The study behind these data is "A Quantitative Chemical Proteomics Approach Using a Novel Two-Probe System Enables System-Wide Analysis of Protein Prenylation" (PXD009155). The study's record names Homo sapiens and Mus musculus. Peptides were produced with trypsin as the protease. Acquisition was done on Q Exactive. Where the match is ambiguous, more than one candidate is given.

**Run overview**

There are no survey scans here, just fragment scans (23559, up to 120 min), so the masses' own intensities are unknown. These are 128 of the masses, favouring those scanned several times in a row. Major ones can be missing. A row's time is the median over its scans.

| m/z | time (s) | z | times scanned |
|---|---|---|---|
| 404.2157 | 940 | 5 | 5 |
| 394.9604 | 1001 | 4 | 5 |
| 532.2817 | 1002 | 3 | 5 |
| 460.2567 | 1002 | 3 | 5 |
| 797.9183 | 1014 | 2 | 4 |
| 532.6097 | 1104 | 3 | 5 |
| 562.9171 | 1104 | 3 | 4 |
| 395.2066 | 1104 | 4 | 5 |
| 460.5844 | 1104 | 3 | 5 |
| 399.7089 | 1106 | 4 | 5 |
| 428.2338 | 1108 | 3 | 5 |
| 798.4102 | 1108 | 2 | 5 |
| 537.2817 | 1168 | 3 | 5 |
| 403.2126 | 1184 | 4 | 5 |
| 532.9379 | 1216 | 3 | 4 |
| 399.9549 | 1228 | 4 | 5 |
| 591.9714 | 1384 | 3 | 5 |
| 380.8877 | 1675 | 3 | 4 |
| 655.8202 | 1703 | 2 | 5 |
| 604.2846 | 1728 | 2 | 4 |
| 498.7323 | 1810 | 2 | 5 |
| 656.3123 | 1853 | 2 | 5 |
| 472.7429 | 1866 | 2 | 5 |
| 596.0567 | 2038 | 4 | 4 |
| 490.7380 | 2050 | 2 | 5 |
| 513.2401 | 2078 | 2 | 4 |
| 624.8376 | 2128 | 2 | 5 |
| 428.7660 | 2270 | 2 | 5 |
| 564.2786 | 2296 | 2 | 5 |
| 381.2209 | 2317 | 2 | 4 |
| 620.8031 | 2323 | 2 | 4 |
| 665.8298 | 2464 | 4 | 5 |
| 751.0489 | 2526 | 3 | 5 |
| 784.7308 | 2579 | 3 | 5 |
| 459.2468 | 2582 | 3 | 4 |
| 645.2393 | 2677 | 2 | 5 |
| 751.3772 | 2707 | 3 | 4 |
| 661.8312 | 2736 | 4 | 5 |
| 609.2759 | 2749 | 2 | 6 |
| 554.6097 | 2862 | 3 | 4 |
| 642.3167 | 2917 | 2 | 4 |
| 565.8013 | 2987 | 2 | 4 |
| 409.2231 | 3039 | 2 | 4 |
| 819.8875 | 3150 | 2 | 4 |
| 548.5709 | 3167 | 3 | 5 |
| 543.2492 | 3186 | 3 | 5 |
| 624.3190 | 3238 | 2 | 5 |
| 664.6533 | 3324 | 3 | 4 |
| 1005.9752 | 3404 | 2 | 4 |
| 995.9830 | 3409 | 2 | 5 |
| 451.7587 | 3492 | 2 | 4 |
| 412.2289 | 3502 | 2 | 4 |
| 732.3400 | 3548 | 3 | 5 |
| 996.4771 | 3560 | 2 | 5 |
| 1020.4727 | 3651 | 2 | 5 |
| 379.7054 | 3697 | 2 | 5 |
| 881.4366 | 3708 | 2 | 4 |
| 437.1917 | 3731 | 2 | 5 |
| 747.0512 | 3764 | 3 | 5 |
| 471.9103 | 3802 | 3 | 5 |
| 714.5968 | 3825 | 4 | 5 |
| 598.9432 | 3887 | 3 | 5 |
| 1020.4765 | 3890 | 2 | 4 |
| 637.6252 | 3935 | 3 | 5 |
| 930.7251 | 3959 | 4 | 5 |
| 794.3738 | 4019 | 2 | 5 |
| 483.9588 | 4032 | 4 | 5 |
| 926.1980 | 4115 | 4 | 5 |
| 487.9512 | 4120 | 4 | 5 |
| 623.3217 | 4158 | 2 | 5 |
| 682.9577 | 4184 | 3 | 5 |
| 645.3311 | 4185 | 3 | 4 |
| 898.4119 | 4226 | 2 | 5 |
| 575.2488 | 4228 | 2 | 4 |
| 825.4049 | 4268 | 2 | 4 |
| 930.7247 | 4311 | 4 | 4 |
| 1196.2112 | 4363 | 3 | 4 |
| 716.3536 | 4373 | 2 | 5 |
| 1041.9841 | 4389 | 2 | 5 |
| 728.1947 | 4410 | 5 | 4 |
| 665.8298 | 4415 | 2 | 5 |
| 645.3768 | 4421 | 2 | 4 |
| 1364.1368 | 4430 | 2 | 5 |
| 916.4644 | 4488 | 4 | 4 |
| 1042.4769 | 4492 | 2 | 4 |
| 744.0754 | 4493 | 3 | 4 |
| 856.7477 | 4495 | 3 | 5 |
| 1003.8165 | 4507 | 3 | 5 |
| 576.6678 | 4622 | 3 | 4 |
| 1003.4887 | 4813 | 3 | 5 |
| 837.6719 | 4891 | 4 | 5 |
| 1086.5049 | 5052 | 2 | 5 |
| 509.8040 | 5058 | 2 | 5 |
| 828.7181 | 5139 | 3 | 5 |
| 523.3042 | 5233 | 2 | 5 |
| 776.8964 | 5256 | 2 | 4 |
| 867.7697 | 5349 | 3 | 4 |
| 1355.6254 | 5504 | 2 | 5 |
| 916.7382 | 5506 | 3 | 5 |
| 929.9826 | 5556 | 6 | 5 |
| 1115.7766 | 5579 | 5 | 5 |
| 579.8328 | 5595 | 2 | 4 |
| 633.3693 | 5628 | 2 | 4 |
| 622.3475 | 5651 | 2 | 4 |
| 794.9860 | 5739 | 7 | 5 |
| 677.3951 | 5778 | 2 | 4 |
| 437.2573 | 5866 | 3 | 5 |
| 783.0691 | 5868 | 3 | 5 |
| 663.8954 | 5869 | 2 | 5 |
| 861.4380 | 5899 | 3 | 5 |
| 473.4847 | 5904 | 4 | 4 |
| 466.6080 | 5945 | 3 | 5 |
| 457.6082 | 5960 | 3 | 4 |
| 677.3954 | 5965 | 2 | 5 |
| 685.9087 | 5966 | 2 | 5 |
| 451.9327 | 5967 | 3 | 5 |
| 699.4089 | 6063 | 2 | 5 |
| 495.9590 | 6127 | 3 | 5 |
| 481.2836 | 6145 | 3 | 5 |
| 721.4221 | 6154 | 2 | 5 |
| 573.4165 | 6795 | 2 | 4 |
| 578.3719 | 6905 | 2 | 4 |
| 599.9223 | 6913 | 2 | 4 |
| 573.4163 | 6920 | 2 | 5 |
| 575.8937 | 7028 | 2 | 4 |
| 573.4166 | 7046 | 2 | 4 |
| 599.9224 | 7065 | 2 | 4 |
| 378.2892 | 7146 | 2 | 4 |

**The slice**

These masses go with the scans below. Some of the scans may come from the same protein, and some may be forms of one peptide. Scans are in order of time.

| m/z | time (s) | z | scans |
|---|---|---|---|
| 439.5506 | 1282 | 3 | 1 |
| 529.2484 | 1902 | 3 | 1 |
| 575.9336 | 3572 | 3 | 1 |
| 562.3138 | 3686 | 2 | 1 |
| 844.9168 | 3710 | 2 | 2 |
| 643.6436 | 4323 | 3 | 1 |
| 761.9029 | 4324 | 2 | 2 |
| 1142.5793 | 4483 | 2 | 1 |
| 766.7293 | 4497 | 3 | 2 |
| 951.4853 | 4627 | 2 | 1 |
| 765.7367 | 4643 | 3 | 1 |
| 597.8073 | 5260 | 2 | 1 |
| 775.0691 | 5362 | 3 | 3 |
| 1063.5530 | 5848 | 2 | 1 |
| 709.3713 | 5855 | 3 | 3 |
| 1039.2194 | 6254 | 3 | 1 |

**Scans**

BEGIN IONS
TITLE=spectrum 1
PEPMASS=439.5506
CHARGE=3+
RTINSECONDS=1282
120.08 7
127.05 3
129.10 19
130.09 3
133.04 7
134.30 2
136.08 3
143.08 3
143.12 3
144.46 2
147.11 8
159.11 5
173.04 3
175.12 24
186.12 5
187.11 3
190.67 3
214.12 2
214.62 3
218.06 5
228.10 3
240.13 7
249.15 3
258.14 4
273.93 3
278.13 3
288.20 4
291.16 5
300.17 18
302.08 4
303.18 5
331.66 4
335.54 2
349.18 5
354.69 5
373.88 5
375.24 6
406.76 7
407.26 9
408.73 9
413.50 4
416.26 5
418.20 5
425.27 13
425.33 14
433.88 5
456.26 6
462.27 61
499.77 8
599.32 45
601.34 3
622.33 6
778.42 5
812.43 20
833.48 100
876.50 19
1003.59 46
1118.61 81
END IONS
Interpretation: C(+57.02)GTSVNVHSSLR
Match confidence: firm, 99%
Protein: Ovalbumin (SERPINB14, P01012, Gallus gallus), a common contaminant
What each peak is: y1 = 175.12, y2 = 288.20, y3 = 375.24, y4 = 462.27, y5 = 599.32, y5++ = 300.17, y7 = 812.43, y8++ = 456.26, y9++ = 499.77, b2 = 218.06, y5-H2O++ = 291.16, a1 = 133.04, p-NH3+++ = 433.88

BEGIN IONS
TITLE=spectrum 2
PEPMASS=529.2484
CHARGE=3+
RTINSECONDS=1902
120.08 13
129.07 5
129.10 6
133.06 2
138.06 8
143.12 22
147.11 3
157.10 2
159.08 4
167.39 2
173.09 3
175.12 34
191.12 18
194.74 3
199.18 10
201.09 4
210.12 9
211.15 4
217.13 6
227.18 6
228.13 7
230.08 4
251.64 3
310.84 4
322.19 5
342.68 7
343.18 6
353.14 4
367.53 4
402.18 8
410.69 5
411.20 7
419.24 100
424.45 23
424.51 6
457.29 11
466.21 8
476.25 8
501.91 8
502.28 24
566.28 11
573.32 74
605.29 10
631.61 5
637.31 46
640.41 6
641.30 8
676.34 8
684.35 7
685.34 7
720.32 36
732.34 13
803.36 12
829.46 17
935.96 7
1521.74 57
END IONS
Interpretation: AFK(+14.02)DEDTQAM(+15.99)PFR
Match confidence: tentative, 60%
Not ruled out: AFKD(+14.02)EDTQAM(+15.99)PFR (speculative, 25%)
Positional isomers that this scan does not fully resolve.
Protein: Ovalbumin (SERPINB14, P01012, Gallus gallus), a common contaminant
What each peak is, taking the likeliest candidate: y1 = 175.12, y2 = 322.19, y3 = 419.24, y3++ = 210.12, y4 = 566.28, y5 = 637.31, b4 = 476.25, b5 = 605.29, b6 = 720.32, y4-CH4SO = 502.28, y5-CH4SO = 573.32, b7-H2O = 803.36, b7-H2O++ = 402.18, b8-H2O++ = 466.21, a2 = 191.12, imm. F = 120.08

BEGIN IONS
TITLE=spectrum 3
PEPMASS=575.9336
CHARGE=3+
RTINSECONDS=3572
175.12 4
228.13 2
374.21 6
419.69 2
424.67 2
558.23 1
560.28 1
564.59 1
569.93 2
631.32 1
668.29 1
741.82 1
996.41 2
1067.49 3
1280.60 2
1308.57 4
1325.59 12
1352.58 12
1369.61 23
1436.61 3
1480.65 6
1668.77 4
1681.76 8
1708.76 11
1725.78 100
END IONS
Interpretation: GGLEPINFQTAADQAR with a calcium ion in place of two protons (+37.947 Da) (unlocalised)
Match confidence: tentative, 40%
Protein: Ovalbumin (SERPINB14, P01012, Gallus gallus), a common contaminant, if the peptide is right
What each peak is: y1 = 175.12, y3 = 374.21, y5 = 560.28, y6 = 631.32, y15 = 1668.77, b3 = 228.13, b13 = 1352.58, p-H2O+++ = 569.93, p = 1725.78

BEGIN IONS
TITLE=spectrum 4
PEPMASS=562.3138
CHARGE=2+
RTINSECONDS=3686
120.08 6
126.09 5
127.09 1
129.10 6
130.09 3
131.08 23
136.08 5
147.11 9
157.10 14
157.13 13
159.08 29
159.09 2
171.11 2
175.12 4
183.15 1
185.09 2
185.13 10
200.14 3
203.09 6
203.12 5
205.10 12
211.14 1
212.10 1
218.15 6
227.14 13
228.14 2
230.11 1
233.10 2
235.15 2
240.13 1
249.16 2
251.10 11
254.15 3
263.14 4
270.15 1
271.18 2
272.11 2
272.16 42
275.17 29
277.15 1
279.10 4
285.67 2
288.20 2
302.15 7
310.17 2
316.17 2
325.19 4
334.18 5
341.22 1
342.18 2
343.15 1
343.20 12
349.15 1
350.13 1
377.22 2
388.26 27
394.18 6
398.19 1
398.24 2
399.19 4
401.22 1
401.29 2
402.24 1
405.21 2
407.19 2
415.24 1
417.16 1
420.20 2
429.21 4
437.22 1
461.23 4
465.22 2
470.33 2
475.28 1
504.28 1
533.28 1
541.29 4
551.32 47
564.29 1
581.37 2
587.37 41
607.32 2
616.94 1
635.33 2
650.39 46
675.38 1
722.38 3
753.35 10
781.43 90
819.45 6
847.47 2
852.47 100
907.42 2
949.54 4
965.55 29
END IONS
Interpretation: SALAMVYLGAK
Match confidence: firm, 99%
Protein: Ovalbumin (SERPINB14, P01012, Gallus gallus), a common contaminant
What each peak is: y1 = 147.11, y2 = 218.15, y3 = 275.17, y4 = 388.26, y5 = 551.32, y6 = 650.39, y7 = 781.43, y8 = 852.47, y9 = 965.55, b2 = 159.08, b3 = 272.16, b4 = 343.20, y1-H2O = 129.10, y1-NH3 = 130.09, y2-H2O = 200.14, b3-H2O = 254.15, b4-H2O = 325.19, a2 = 131.08, internal-AL-CO = 157.13, internal-LG = 171.11, internal-AL = 185.13, internal-AM = 203.09, internal-VY-CO = 235.15, internal-YL-CO = 249.16, internal-VY = 263.14, internal-YL = 277.15, internal-AMV = 302.15, internal-LAM = 316.17, internal-YLG = 334.18, internal-MVY = 394.18, internal-YLGA = 405.21, internal-LAMV = 415.24, internal-AMVY = 465.22, imm. Y = 136.08

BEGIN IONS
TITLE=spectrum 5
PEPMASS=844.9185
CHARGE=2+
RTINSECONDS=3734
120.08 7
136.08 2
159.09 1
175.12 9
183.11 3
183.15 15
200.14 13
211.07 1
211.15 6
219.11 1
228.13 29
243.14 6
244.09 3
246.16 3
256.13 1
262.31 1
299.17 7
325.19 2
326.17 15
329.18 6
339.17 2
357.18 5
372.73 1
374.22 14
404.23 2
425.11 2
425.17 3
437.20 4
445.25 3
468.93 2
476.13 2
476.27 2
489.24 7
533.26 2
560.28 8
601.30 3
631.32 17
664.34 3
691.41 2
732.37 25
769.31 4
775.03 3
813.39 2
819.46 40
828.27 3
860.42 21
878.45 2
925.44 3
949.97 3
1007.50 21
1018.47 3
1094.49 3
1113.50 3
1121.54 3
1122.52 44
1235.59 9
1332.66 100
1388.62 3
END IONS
Interpretation: GGLEPIN(+0.98)FQTAADQAR
Match confidence: firm, 99%
Protein: Ovalbumin (SERPINB14, P01012, Gallus gallus), a common contaminant
What each peak is: y1 = 175.12, y2 = 246.16, y3 = 374.22, y4 = 489.24, y5 = 560.28, y6 = 631.32, y7 = 732.37, y8 = 860.42, y9 = 1007.50, y10 = 1122.52, y11 = 1235.59, y12 = 1332.66, b3 = 228.13, b4 = 357.18, b4-H2O = 339.17, b7-H2O = 664.34, a3 = 200.14, a4 = 329.18, internal-PI-CO = 183.15, internal-PI = 211.15, internal-LE = 243.14, internal-DQ = 244.09, internal-PIN(+0.98) = 326.17, internal-PIN(+0.98)FQ = 601.30, imm. F = 120.08

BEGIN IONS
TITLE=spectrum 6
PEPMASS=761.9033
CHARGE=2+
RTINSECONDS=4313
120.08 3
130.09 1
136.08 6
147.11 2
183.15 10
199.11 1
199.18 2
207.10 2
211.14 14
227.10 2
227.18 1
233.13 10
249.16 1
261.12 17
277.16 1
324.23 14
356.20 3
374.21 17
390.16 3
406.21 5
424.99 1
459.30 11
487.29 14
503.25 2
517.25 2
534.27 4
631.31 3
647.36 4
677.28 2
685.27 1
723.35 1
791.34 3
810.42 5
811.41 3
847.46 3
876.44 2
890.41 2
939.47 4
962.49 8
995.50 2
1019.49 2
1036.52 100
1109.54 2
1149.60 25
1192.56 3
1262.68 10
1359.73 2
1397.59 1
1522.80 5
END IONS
Interpretation: YPILPEYLQC(+57.02)VK
Match confidence: firm, 99%
Protein: Ovalbumin (SERPINB14, P01012, Gallus gallus), a common contaminant
What each peak is: y1 = 147.11, y3 = 406.21, y4 = 534.27, y5 = 647.36, y6 = 810.42, y7 = 939.47, y8 = 1036.52, y9 = 1149.60, y10 = 1262.68, y11 = 1359.73, b2 = 261.12, b3 = 374.21, b4 = 487.29, b7 = 876.44, y1-NH3 = 130.09, y4-NH3 = 517.25, y8-NH3 = 1019.49, b3-H2O = 356.20, a2 = 233.13, a4 = 459.30, p = 1522.80, internal-PI-CO = 183.15, internal-PE-CO = 199.11, internal-IL-CO = 199.18, internal-PI = 211.14, internal-PE = 227.10, internal-IL = 227.18, internal-YL-CO = 249.16, internal-YL = 277.16, internal-PIL = 324.23, internal-PEY = 390.16, internal-LPEY = 503.25, internal-PEYLQ = 631.31, internal-PEYLQC(+57.02) = 791.34, imm. Y = 136.08

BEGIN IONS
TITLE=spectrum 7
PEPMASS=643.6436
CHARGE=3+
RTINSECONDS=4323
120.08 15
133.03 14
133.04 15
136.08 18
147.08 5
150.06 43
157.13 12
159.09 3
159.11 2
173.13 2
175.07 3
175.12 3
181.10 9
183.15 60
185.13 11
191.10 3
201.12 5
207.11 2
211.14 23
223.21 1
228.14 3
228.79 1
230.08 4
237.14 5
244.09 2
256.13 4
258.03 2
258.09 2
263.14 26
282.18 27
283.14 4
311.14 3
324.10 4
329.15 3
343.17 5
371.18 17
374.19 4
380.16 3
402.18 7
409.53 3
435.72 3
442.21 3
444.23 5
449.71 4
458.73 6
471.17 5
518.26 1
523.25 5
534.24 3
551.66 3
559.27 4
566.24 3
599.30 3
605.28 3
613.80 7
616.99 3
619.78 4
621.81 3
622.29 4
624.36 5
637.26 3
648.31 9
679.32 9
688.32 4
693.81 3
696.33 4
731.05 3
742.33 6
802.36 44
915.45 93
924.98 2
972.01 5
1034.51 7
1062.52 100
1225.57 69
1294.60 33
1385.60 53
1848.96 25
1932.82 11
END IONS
Interpretation: VHHANENIFYC(+57.02)PIAIM
Match confidence: firm, 99%
Protein: Ovalbumin (SERPINB14, P01012, Gallus gallus), a common contaminant
What each peak is: y1 = 150.06, y2 = 263.14, b2 = 237.14, b3 = 374.19, b5 = 559.27, b6 = 688.32, b7 = 802.36, b8 = 915.45, b9 = 1062.52, b10 = 1225.57, b11 = 1385.60, b8-NH3++ = 449.71, b9-NH3++ = 523.25, internal-IA-CO = 157.13, internal-PI-CO = 183.15, internal-IA = 185.13, internal-PI = 211.14, internal-NI = 228.14, internal-NE = 244.09, internal-C(+57.02)P = 258.09, internal-PIA = 282.18, internal-FY-CO = 283.14, internal-FY = 311.14, internal-YC(+57.02) = 324.10, internal-C(+57.02)PI = 371.18, internal-C(+57.02)PIA = 442.21, internal-FYC(+57.02) = 471.17, internal-YC(+57.02)PI = 534.24, imm. C(cam) = 133.04, imm. Y = 136.08

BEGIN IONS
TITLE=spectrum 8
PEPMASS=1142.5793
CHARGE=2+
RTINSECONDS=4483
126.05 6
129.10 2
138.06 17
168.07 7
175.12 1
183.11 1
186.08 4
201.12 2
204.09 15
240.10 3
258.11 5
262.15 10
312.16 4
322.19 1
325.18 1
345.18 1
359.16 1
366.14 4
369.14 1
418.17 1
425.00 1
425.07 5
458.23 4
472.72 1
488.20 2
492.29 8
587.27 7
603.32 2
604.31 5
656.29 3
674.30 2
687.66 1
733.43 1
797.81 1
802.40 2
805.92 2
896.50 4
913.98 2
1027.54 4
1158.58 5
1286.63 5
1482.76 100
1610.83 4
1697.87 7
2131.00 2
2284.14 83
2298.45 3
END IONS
Interpretation: VTEQESKPVQMMYQIGLFR
Match confidence: firm, 99%
Protein: Ovalbumin (SERPINB14, P01012, Gallus gallus), a common contaminant
What each peak is: y1 = 175.12, y2 = 322.19, y4 = 492.29, y6 = 733.43, y7 = 896.50, y8 = 1027.54, y9 = 1158.58, y10 = 1286.63, y12 = 1482.76, y13 = 1610.83, y13++ = 805.92, y14 = 1697.87, y15++ = 913.98, b2 = 201.12, b4 = 458.23, b5 = 587.27, b6 = 674.30, b7 = 802.40, b2-H2O = 183.11, b3-H2O = 312.16, b6-H2O = 656.29, p = 2284.14, internal-EQ-H2O = 240.10, internal-EQ = 258.11, internal-PVQ = 325.18, internal-ESK = 345.18, internal-TEQ = 359.16, internal-TEQE = 488.20

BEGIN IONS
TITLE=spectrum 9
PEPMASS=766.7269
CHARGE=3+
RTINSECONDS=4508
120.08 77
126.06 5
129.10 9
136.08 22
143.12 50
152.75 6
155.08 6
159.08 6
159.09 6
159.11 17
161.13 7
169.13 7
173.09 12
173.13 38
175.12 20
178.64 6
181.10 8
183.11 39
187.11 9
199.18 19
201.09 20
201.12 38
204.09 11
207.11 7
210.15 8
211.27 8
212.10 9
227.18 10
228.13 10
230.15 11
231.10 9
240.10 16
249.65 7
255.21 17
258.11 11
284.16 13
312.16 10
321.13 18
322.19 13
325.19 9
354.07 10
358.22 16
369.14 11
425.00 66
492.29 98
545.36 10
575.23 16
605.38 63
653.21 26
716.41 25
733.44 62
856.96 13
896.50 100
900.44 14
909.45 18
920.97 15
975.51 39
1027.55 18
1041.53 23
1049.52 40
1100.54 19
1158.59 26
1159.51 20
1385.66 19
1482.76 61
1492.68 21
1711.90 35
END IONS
Against scan 8, this peptide measures about 14.01 Da heavier. The peaks in common include scan 8's y1, y2, y4, y6, y7, y8, y9 and y12. Moved by the same mass, divided by the ion's charge: that scan's y14 to 1711.90, y15++ to 920.97.
Interpretation: VTEQESK(+14.02)PVQMMYQIGLFR
Match confidence: fair, 75%
Not ruled out: VTEQE(+14.02)SKPVQMMYQIGLFR (speculative, 10%)
Positional isomers that this scan does not fully resolve.
Protein: Ovalbumin (SERPINB14, P01012, Gallus gallus), a common contaminant
What each peak is, taking the likeliest candidate: y1 = 175.12, y2 = 322.19, y4 = 492.29, y5 = 605.38, y6 = 733.44, y7 = 896.50, y8 = 1027.55, y9 = 1158.59, y12 = 1482.76, y14 = 1711.90, y15++ = 920.97, y17++ = 1049.52, b2 = 201.12, y6-NH3 = 716.41, b2-H2O = 183.11, b3-H2O = 312.16, b12-NH3 = 1385.66, a2 = 173.13, internal-VQ = 228.13, internal-SK(+14.02) = 230.15, internal-TE = 231.10, internal-EQ-H2O = 240.10, internal-EQ = 258.11, internal-PVQ = 325.19, imm. F = 120.08, imm. Y = 136.08

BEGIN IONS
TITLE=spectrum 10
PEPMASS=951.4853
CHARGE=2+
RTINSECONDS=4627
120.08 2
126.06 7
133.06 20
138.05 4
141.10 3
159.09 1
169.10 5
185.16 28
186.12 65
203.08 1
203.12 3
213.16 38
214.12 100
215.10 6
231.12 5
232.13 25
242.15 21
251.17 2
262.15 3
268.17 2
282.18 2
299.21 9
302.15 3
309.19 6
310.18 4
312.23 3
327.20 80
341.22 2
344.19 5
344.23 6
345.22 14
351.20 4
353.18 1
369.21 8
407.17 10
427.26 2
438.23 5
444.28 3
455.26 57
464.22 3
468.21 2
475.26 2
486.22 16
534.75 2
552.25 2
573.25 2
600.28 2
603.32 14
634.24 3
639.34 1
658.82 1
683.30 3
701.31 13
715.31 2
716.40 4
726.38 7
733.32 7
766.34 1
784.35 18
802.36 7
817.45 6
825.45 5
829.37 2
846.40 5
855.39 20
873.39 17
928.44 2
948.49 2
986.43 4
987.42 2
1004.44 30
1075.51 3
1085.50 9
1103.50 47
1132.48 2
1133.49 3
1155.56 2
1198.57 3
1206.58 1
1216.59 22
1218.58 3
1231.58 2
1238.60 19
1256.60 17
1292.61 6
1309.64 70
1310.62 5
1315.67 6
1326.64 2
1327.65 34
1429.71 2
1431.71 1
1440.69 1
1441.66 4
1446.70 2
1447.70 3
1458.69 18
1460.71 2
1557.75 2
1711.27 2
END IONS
Interpretation: NVLQPSSVDSQTAMVLVN
Match confidence: firm, 99%
Protein: Ovalbumin (SERPINB14, P01012, Gallus gallus), a common contaminant
What each peak is: y1 = 133.06, y2 = 232.13, y3 = 345.22, y4 = 444.28, y14 = 1447.70, b2 = 214.12, b3 = 327.20, b4 = 455.26, b6 = 639.34, b7 = 726.38, b8 = 825.45, b11 = 1155.56, b12 = 1256.60, b13 = 1327.65, b14 = 1458.69, b15 = 1557.75, y2-NH3 = 215.10, y14-H2O = 1429.71, b3-H2O = 309.19, b3-NH3 = 310.18, b4-NH3 = 438.23, b12-H2O = 1238.60, b13-H2O = 1309.64, b13-NH3 = 1310.62, b14-H2O = 1440.69, b14-NH3 = 1441.66, a2 = 186.12, a3 = 299.21, a4 = 427.26, internal-VL-CO = 185.16, internal-AM = 203.08, internal-MV-CO = 203.12, internal-VL = 213.16, internal-MV = 231.12, internal-LQ = 242.15, internal-AMV = 302.15, internal-VLV = 312.23, internal-VLQ = 341.22, internal-PSSVD = 486.22, internal-PSSVDS = 573.25

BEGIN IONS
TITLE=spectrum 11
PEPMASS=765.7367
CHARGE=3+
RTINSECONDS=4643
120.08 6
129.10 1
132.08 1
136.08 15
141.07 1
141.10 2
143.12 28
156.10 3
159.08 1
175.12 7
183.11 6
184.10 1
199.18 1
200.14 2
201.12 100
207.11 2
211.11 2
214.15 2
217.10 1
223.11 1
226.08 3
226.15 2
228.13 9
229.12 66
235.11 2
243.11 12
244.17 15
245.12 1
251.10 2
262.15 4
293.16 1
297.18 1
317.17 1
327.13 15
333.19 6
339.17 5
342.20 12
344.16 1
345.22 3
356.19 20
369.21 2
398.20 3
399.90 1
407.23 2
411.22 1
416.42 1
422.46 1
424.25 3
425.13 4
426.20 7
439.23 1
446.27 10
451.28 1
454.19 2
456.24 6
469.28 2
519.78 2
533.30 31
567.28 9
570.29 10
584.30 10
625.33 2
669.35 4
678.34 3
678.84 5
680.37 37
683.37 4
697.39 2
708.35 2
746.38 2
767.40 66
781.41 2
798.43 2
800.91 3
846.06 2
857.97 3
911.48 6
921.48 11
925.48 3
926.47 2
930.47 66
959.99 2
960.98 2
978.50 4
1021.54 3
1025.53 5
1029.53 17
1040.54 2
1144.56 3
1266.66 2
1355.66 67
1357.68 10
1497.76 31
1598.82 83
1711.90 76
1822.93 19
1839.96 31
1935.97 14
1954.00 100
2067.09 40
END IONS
Interpretation: DILNQITK(+14.02)PNDVYSFSLASR
Match confidence: good, 90%
Protein: Ovalbumin (SERPINB14, P01012, Gallus gallus), a common contaminant
What each peak is: y1 = 175.12, y2 = 262.15, y3 = 333.19, y4 = 446.27, y5 = 533.30, y6 = 680.37, y7 = 767.40, y8 = 930.47, y9 = 1029.53, y10 = 1144.56, y12 = 1355.66, y12++ = 678.34, y13 = 1497.76, y14 = 1598.82, y15 = 1711.90, y16 = 1839.96, y17 = 1954.00, y18 = 2067.09, b2 = 229.12, b3 = 342.20, b4 = 456.24, b5 = 584.30, b6 = 697.39, b7 = 798.43, b11 = 1266.66, b12++ = 683.37, b16++ = 925.48, y2-NH3 = 245.12, y16-NH3 = 1822.93, y16-H2O++ = 911.48, y17-H2O = 1935.97, y18-NH3++ = 1025.53, b2-H2O = 211.11, b5-NH3 = 567.28, b7-NH3 = 781.41, b11-NH3++ = 625.33, a2 = 201.12, internal-AS-H2O = 141.07, internal-AS = 159.08, internal-LN-CO = 200.14, internal-SF-CO = 207.11, internal-YS-CO = 223.11, internal-TK(+14.02)-H2O = 226.15, internal-LN = 228.13, internal-SF = 235.11, internal-NQ = 243.11, internal-TK(+14.02) = 244.17, internal-YS = 251.10, internal-PND = 327.13, internal-LNQ = 356.19, internal-PNDV = 426.20, internal-ILNQ = 469.28, imm. F = 120.08, imm. Y = 136.08

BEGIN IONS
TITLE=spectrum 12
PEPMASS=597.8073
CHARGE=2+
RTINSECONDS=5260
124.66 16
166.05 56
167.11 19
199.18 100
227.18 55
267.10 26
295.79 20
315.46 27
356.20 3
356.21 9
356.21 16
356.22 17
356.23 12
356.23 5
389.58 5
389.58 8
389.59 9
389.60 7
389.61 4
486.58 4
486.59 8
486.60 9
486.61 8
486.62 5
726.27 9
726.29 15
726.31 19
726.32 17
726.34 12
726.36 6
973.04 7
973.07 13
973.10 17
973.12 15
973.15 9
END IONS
Interpretation: ILELPFASGTM(+15.99)
Match confidence: firm, 99%
Protein: Ovalbumin (SERPINB14, P01012, Gallus gallus), a common contaminant
What each peak is: y1 = 166.05, y2 = 267.10, y7 = 726.31, b2 = 227.18, b3 = 356.22, a2 = 199.18

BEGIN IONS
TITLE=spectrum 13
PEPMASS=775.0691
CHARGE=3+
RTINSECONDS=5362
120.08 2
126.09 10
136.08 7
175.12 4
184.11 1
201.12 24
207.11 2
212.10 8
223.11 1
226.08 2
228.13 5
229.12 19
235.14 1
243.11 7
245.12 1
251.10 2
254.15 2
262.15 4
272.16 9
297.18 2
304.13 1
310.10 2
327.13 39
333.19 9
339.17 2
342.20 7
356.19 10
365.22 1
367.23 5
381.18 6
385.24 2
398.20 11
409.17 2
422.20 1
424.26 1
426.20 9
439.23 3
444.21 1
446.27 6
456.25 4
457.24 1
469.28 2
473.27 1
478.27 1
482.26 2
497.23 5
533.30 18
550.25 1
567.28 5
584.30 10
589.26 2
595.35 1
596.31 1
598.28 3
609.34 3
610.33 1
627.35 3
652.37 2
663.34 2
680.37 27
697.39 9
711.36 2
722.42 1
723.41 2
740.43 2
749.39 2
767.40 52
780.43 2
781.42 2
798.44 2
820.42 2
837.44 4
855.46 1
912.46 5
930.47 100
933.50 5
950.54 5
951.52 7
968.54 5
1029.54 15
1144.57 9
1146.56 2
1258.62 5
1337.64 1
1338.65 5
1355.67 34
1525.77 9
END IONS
Against scan 11, the neutral mass is about 28.00 Da heavier. The peaks in common include that scan's y4, y5, y6, y7, y8, y9, y10 and y12. Moved by the same mass: that scan's y13 to 1525.77.
Interpretation: DILNQITK(+42.01)PNDVYSFSLASR
Match confidence: good, 90%
Protein: Ovalbumin (SERPINB14, P01012, Gallus gallus), a common contaminant
What each peak is: y1 = 175.12, y2 = 262.15, y3 = 333.19, y4 = 446.27, y5 = 533.30, y6 = 680.37, y7 = 767.40, y8 = 930.47, y9 = 1029.54, y10 = 1144.57, y11 = 1258.62, y12 = 1355.67, y13 = 1525.77, b2 = 229.12, b3 = 342.20, b4 = 456.25, b5 = 584.30, b6 = 697.39, b7 = 798.44, b8 = 968.54, y2-NH3 = 245.12, y7-H2O = 749.39, y8-H2O = 912.46, y12-H2O = 1337.64, b5-NH3 = 567.28, b7-H2O = 780.43, b7-NH3 = 781.42, b8-H2O = 950.54, b8-NH3 = 951.52, a2 = 201.12, internal-PN-CO = 184.11, internal-PN = 212.10, internal-YS-CO = 223.11, internal-LN = 228.13, internal-NQ = 243.11, internal-YS = 251.10, internal-TK(+42.01)-H2O = 254.15, internal-TK(+42.01) = 272.16, internal-PND = 327.13, internal-LNQ = 356.19, internal-ITK(+42.01)-H2O = 367.23, internal-ITK(+42.01) = 385.24, internal-PNDV = 426.20, internal-NQIT = 457.24, internal-ILNQ = 469.28, internal-K(+42.01)PND = 497.23, internal-PNDVY = 589.26, imm. F = 120.08, imm. K(ac)-NH3 = 126.09, imm. Y = 136.08

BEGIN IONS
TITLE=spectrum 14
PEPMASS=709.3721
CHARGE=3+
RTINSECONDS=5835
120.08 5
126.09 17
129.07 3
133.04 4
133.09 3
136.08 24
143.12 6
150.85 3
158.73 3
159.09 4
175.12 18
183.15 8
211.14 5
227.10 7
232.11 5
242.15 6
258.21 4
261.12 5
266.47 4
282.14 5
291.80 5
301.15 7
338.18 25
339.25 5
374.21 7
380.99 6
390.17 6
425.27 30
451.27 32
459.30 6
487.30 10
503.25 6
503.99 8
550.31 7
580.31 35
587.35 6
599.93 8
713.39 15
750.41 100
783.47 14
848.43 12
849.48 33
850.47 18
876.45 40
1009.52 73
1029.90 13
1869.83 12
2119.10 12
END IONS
Relative to scan 6, this peptide measures about 603.30 Da heavier. Recurring here: scan 6's b2, b3, b4 and b7. Moved by the same mass: that scan's y1 to 750.41 (y5 here), y3 to 1009.52 (y7 here).
Interpretation: YPILPEYLQC(+57.02)VK(+42.01)ELYR
Match confidence: good, 90%
Protein: Ovalbumin (SERPINB14, P01012, Gallus gallus), a common contaminant
What each peak is: y1 = 175.12, y2 = 338.18, y3 = 451.27, y4 = 580.31, y5 = 750.41, y6 = 849.48, y7 = 1009.52, b2 = 261.12, b3 = 374.21, b4 = 487.30, b6 = 713.39, b7 = 876.45, y4-NH3++ = 282.14, a4 = 459.30, internal-PI-CO = 183.15, internal-PI = 211.14, internal-PE = 227.10, internal-LQ = 242.15, internal-PEY = 390.17, imm. K(ac)-NH3 = 126.09, imm. C(cam) = 133.04, imm. Y = 136.08, imm. K(ac) = 143.12

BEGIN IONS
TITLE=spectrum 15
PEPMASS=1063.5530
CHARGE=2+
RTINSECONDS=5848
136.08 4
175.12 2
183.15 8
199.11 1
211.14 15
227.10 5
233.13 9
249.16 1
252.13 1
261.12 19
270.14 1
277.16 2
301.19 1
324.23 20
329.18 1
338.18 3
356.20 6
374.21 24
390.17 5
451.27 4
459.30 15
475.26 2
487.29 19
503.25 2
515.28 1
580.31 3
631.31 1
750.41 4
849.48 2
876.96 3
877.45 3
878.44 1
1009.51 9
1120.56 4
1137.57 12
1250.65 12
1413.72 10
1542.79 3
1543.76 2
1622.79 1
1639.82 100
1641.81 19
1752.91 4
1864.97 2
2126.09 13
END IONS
Same neutral mass as scan 14, at another charge and at about the same time. The peaks in common include scan 14's b4, y1, y2, y3, y4, y5, y6 and y7.
Interpretation: YPILPEYLQC(+57.02)VK(+42.01)ELYR
Match confidence: good, 90%
Protein: Ovalbumin (SERPINB14, P01012, Gallus gallus), a common contaminant
What each peak is: y1 = 175.12, y2 = 338.18, y3 = 451.27, y4 = 580.31, y5 = 750.41, y6 = 849.48, y7 = 1009.51, y8 = 1137.57, y9 = 1250.65, y10 = 1413.72, y12 = 1639.82, y13 = 1752.91, y13++ = 876.96, b2 = 261.12, b3 = 374.21, b4 = 487.29, y12-NH3 = 1622.79, b3-H2O = 356.20, a2 = 233.13, a4 = 459.30, p = 2126.09, internal-PI-CO = 183.15, internal-PE-CO = 199.11, internal-PI = 211.14, internal-PE = 227.10, internal-YL-CO = 249.16, internal-YL = 277.16, internal-PIL = 324.23, internal-PEY = 390.17, internal-LPEY = 503.25, internal-PEYLQ = 631.31, imm. Y = 136.08

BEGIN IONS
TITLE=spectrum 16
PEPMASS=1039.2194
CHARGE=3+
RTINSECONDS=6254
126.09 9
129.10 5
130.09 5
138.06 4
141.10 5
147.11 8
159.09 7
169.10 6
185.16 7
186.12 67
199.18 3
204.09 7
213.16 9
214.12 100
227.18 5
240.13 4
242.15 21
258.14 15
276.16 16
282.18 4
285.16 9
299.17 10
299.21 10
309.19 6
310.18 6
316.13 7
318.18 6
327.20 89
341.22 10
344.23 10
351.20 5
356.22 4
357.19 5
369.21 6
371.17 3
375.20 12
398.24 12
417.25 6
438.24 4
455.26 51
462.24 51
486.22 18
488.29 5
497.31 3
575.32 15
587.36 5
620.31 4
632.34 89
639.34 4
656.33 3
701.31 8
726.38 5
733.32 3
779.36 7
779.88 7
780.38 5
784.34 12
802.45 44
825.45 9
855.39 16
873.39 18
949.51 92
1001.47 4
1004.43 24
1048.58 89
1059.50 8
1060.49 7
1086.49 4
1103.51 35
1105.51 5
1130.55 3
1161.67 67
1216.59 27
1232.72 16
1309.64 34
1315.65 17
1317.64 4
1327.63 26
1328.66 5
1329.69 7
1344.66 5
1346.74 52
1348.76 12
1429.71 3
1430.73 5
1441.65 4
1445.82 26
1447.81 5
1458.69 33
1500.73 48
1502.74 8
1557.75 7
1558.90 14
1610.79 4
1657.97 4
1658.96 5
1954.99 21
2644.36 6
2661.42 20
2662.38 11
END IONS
Relative to scan 10, this peptide measures about 1213.68 Da heavier. The peaks in common include that scan's b2, b3, b4, b6, b7, b8, b14 and b15. Shifted by that mass: scan 10's y1 to 1346.74 (y11 here), y2 to 1445.82 (y12 here), y3 to 1558.90 (y13 here), y4 to 1657.97 (y14 here), y14 to 2661.42 (y24 here).
Interpretation: NVLQPSSVDSQTAMVLVNAIVFK(+42.01)GLWEK
Match confidence: good, 90%
Protein: Ovalbumin (SERPINB14, P01012, Gallus gallus), a common contaminant
What each peak is: y1 = 147.11, y2 = 276.16, y3 = 462.24, y4 = 575.32, y5 = 632.34, y6 = 802.45, y7 = 949.51, y8 = 1048.58, y9 = 1161.67, y11 = 1346.74, y12 = 1445.82, y13 = 1558.90, y14 = 1657.97, y24 = 2661.42, b2 = 214.12, b3 = 327.20, b4 = 455.26, b6 = 639.34, b7 = 726.38, b8 = 825.45, b14 = 1458.69, b15 = 1557.75, b19 = 1954.99, y1-H2O = 129.10, y1-NH3 = 130.09, y2-H2O = 258.14, y24-NH3 = 2644.36, b3-H2O = 309.19, b3-NH3 = 310.18, b4-NH3 = 438.24, b13-H2O = 1309.64, a2 = 186.12, a3 = 299.21, internal-VL-CO = 185.16, internal-VL = 213.16, internal-LQ = 242.15, internal-VNA = 285.16, internal-NAI = 299.17, internal-WE = 316.13, internal-FK(+42.01) = 318.18, internal-VLQ = 341.22, internal-GLW = 357.19, internal-FK(+42.01)G = 375.20, internal-LVNA = 398.24, internal-VFK(+42.01) = 417.25, internal-PSSVD = 486.22, internal-FK(+42.01)GL = 488.29, imm. K(ac)-NH3 = 126.09, imm. W = 159.09, y14 M+1 = 1658.96

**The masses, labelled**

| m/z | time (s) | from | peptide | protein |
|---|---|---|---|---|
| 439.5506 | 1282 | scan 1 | C(+57.02)GTSVNVHSSLR | SERPINB14 of Gallus gallus, a contaminant |
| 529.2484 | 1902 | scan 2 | AFK(+14.02)DEDTQAM(+15.99)PFR (site uncertain) | SERPINB14 of Gallus gallus, a contaminant |
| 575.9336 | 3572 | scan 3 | GGLEPINFQTAADQAR with a calcium ion in place of two protons (+37.947 Da) (unlocalised) (only a guess) | SERPINB14 of Gallus gallus, a contaminant, if the peptide is right |
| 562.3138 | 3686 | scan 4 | SALAMVYLGAK | SERPINB14 of Gallus gallus, a contaminant |
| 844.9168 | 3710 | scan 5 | GGLEPIN(+0.98)FQTAADQAR | SERPINB14 of Gallus gallus, a contaminant |
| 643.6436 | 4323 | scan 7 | VHHANENIFYC(+57.02)PIAIM | SERPINB14 of Gallus gallus, a contaminant |
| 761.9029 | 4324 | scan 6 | YPILPEYLQC(+57.02)VK | SERPINB14 of Gallus gallus, a contaminant |
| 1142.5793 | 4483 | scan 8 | VTEQESKPVQMMYQIGLFR | SERPINB14 of Gallus gallus, a contaminant |
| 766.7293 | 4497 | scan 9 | VTEQESK(+14.02)PVQMMYQIGLFR (site uncertain) | SERPINB14 of Gallus gallus, a contaminant |
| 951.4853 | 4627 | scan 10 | NVLQPSSVDSQTAMVLVN | SERPINB14 of Gallus gallus, a contaminant |
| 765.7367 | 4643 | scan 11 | DILNQITK(+14.02)PNDVYSFSLASR | SERPINB14 of Gallus gallus, a contaminant |
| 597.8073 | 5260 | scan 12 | ILELPFASGTM(+15.99) | SERPINB14 of Gallus gallus, a contaminant |
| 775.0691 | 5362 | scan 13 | DILNQITK(+42.01)PNDVYSFSLASR | SERPINB14 of Gallus gallus, a contaminant |
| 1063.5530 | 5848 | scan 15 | YPILPEYLQC(+57.02)VK(+42.01)ELYR | SERPINB14 of Gallus gallus, a contaminant |
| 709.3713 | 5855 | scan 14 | YPILPEYLQC(+57.02)VK(+42.01)ELYR | SERPINB14 of Gallus gallus, a contaminant |
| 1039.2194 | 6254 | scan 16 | NVLQPSSVDSQTAMVLVNAIVFK(+42.01)GLWEK | SERPINB14 of Gallus gallus, a contaminant |

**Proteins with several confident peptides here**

- Scans 1, 2, 4, 5, 6, 7, 8, 9, 10, 11, 12, 13, 14, 15 and 16: 12 peptides of Ovalbumin (SERPINB14, P01012, Gallus gallus), a common contaminant. These scans cover residues 21-47, 74-105, 112-143, 160-219 and 230-240 of its 386 residues. Scan 3 may belong here too.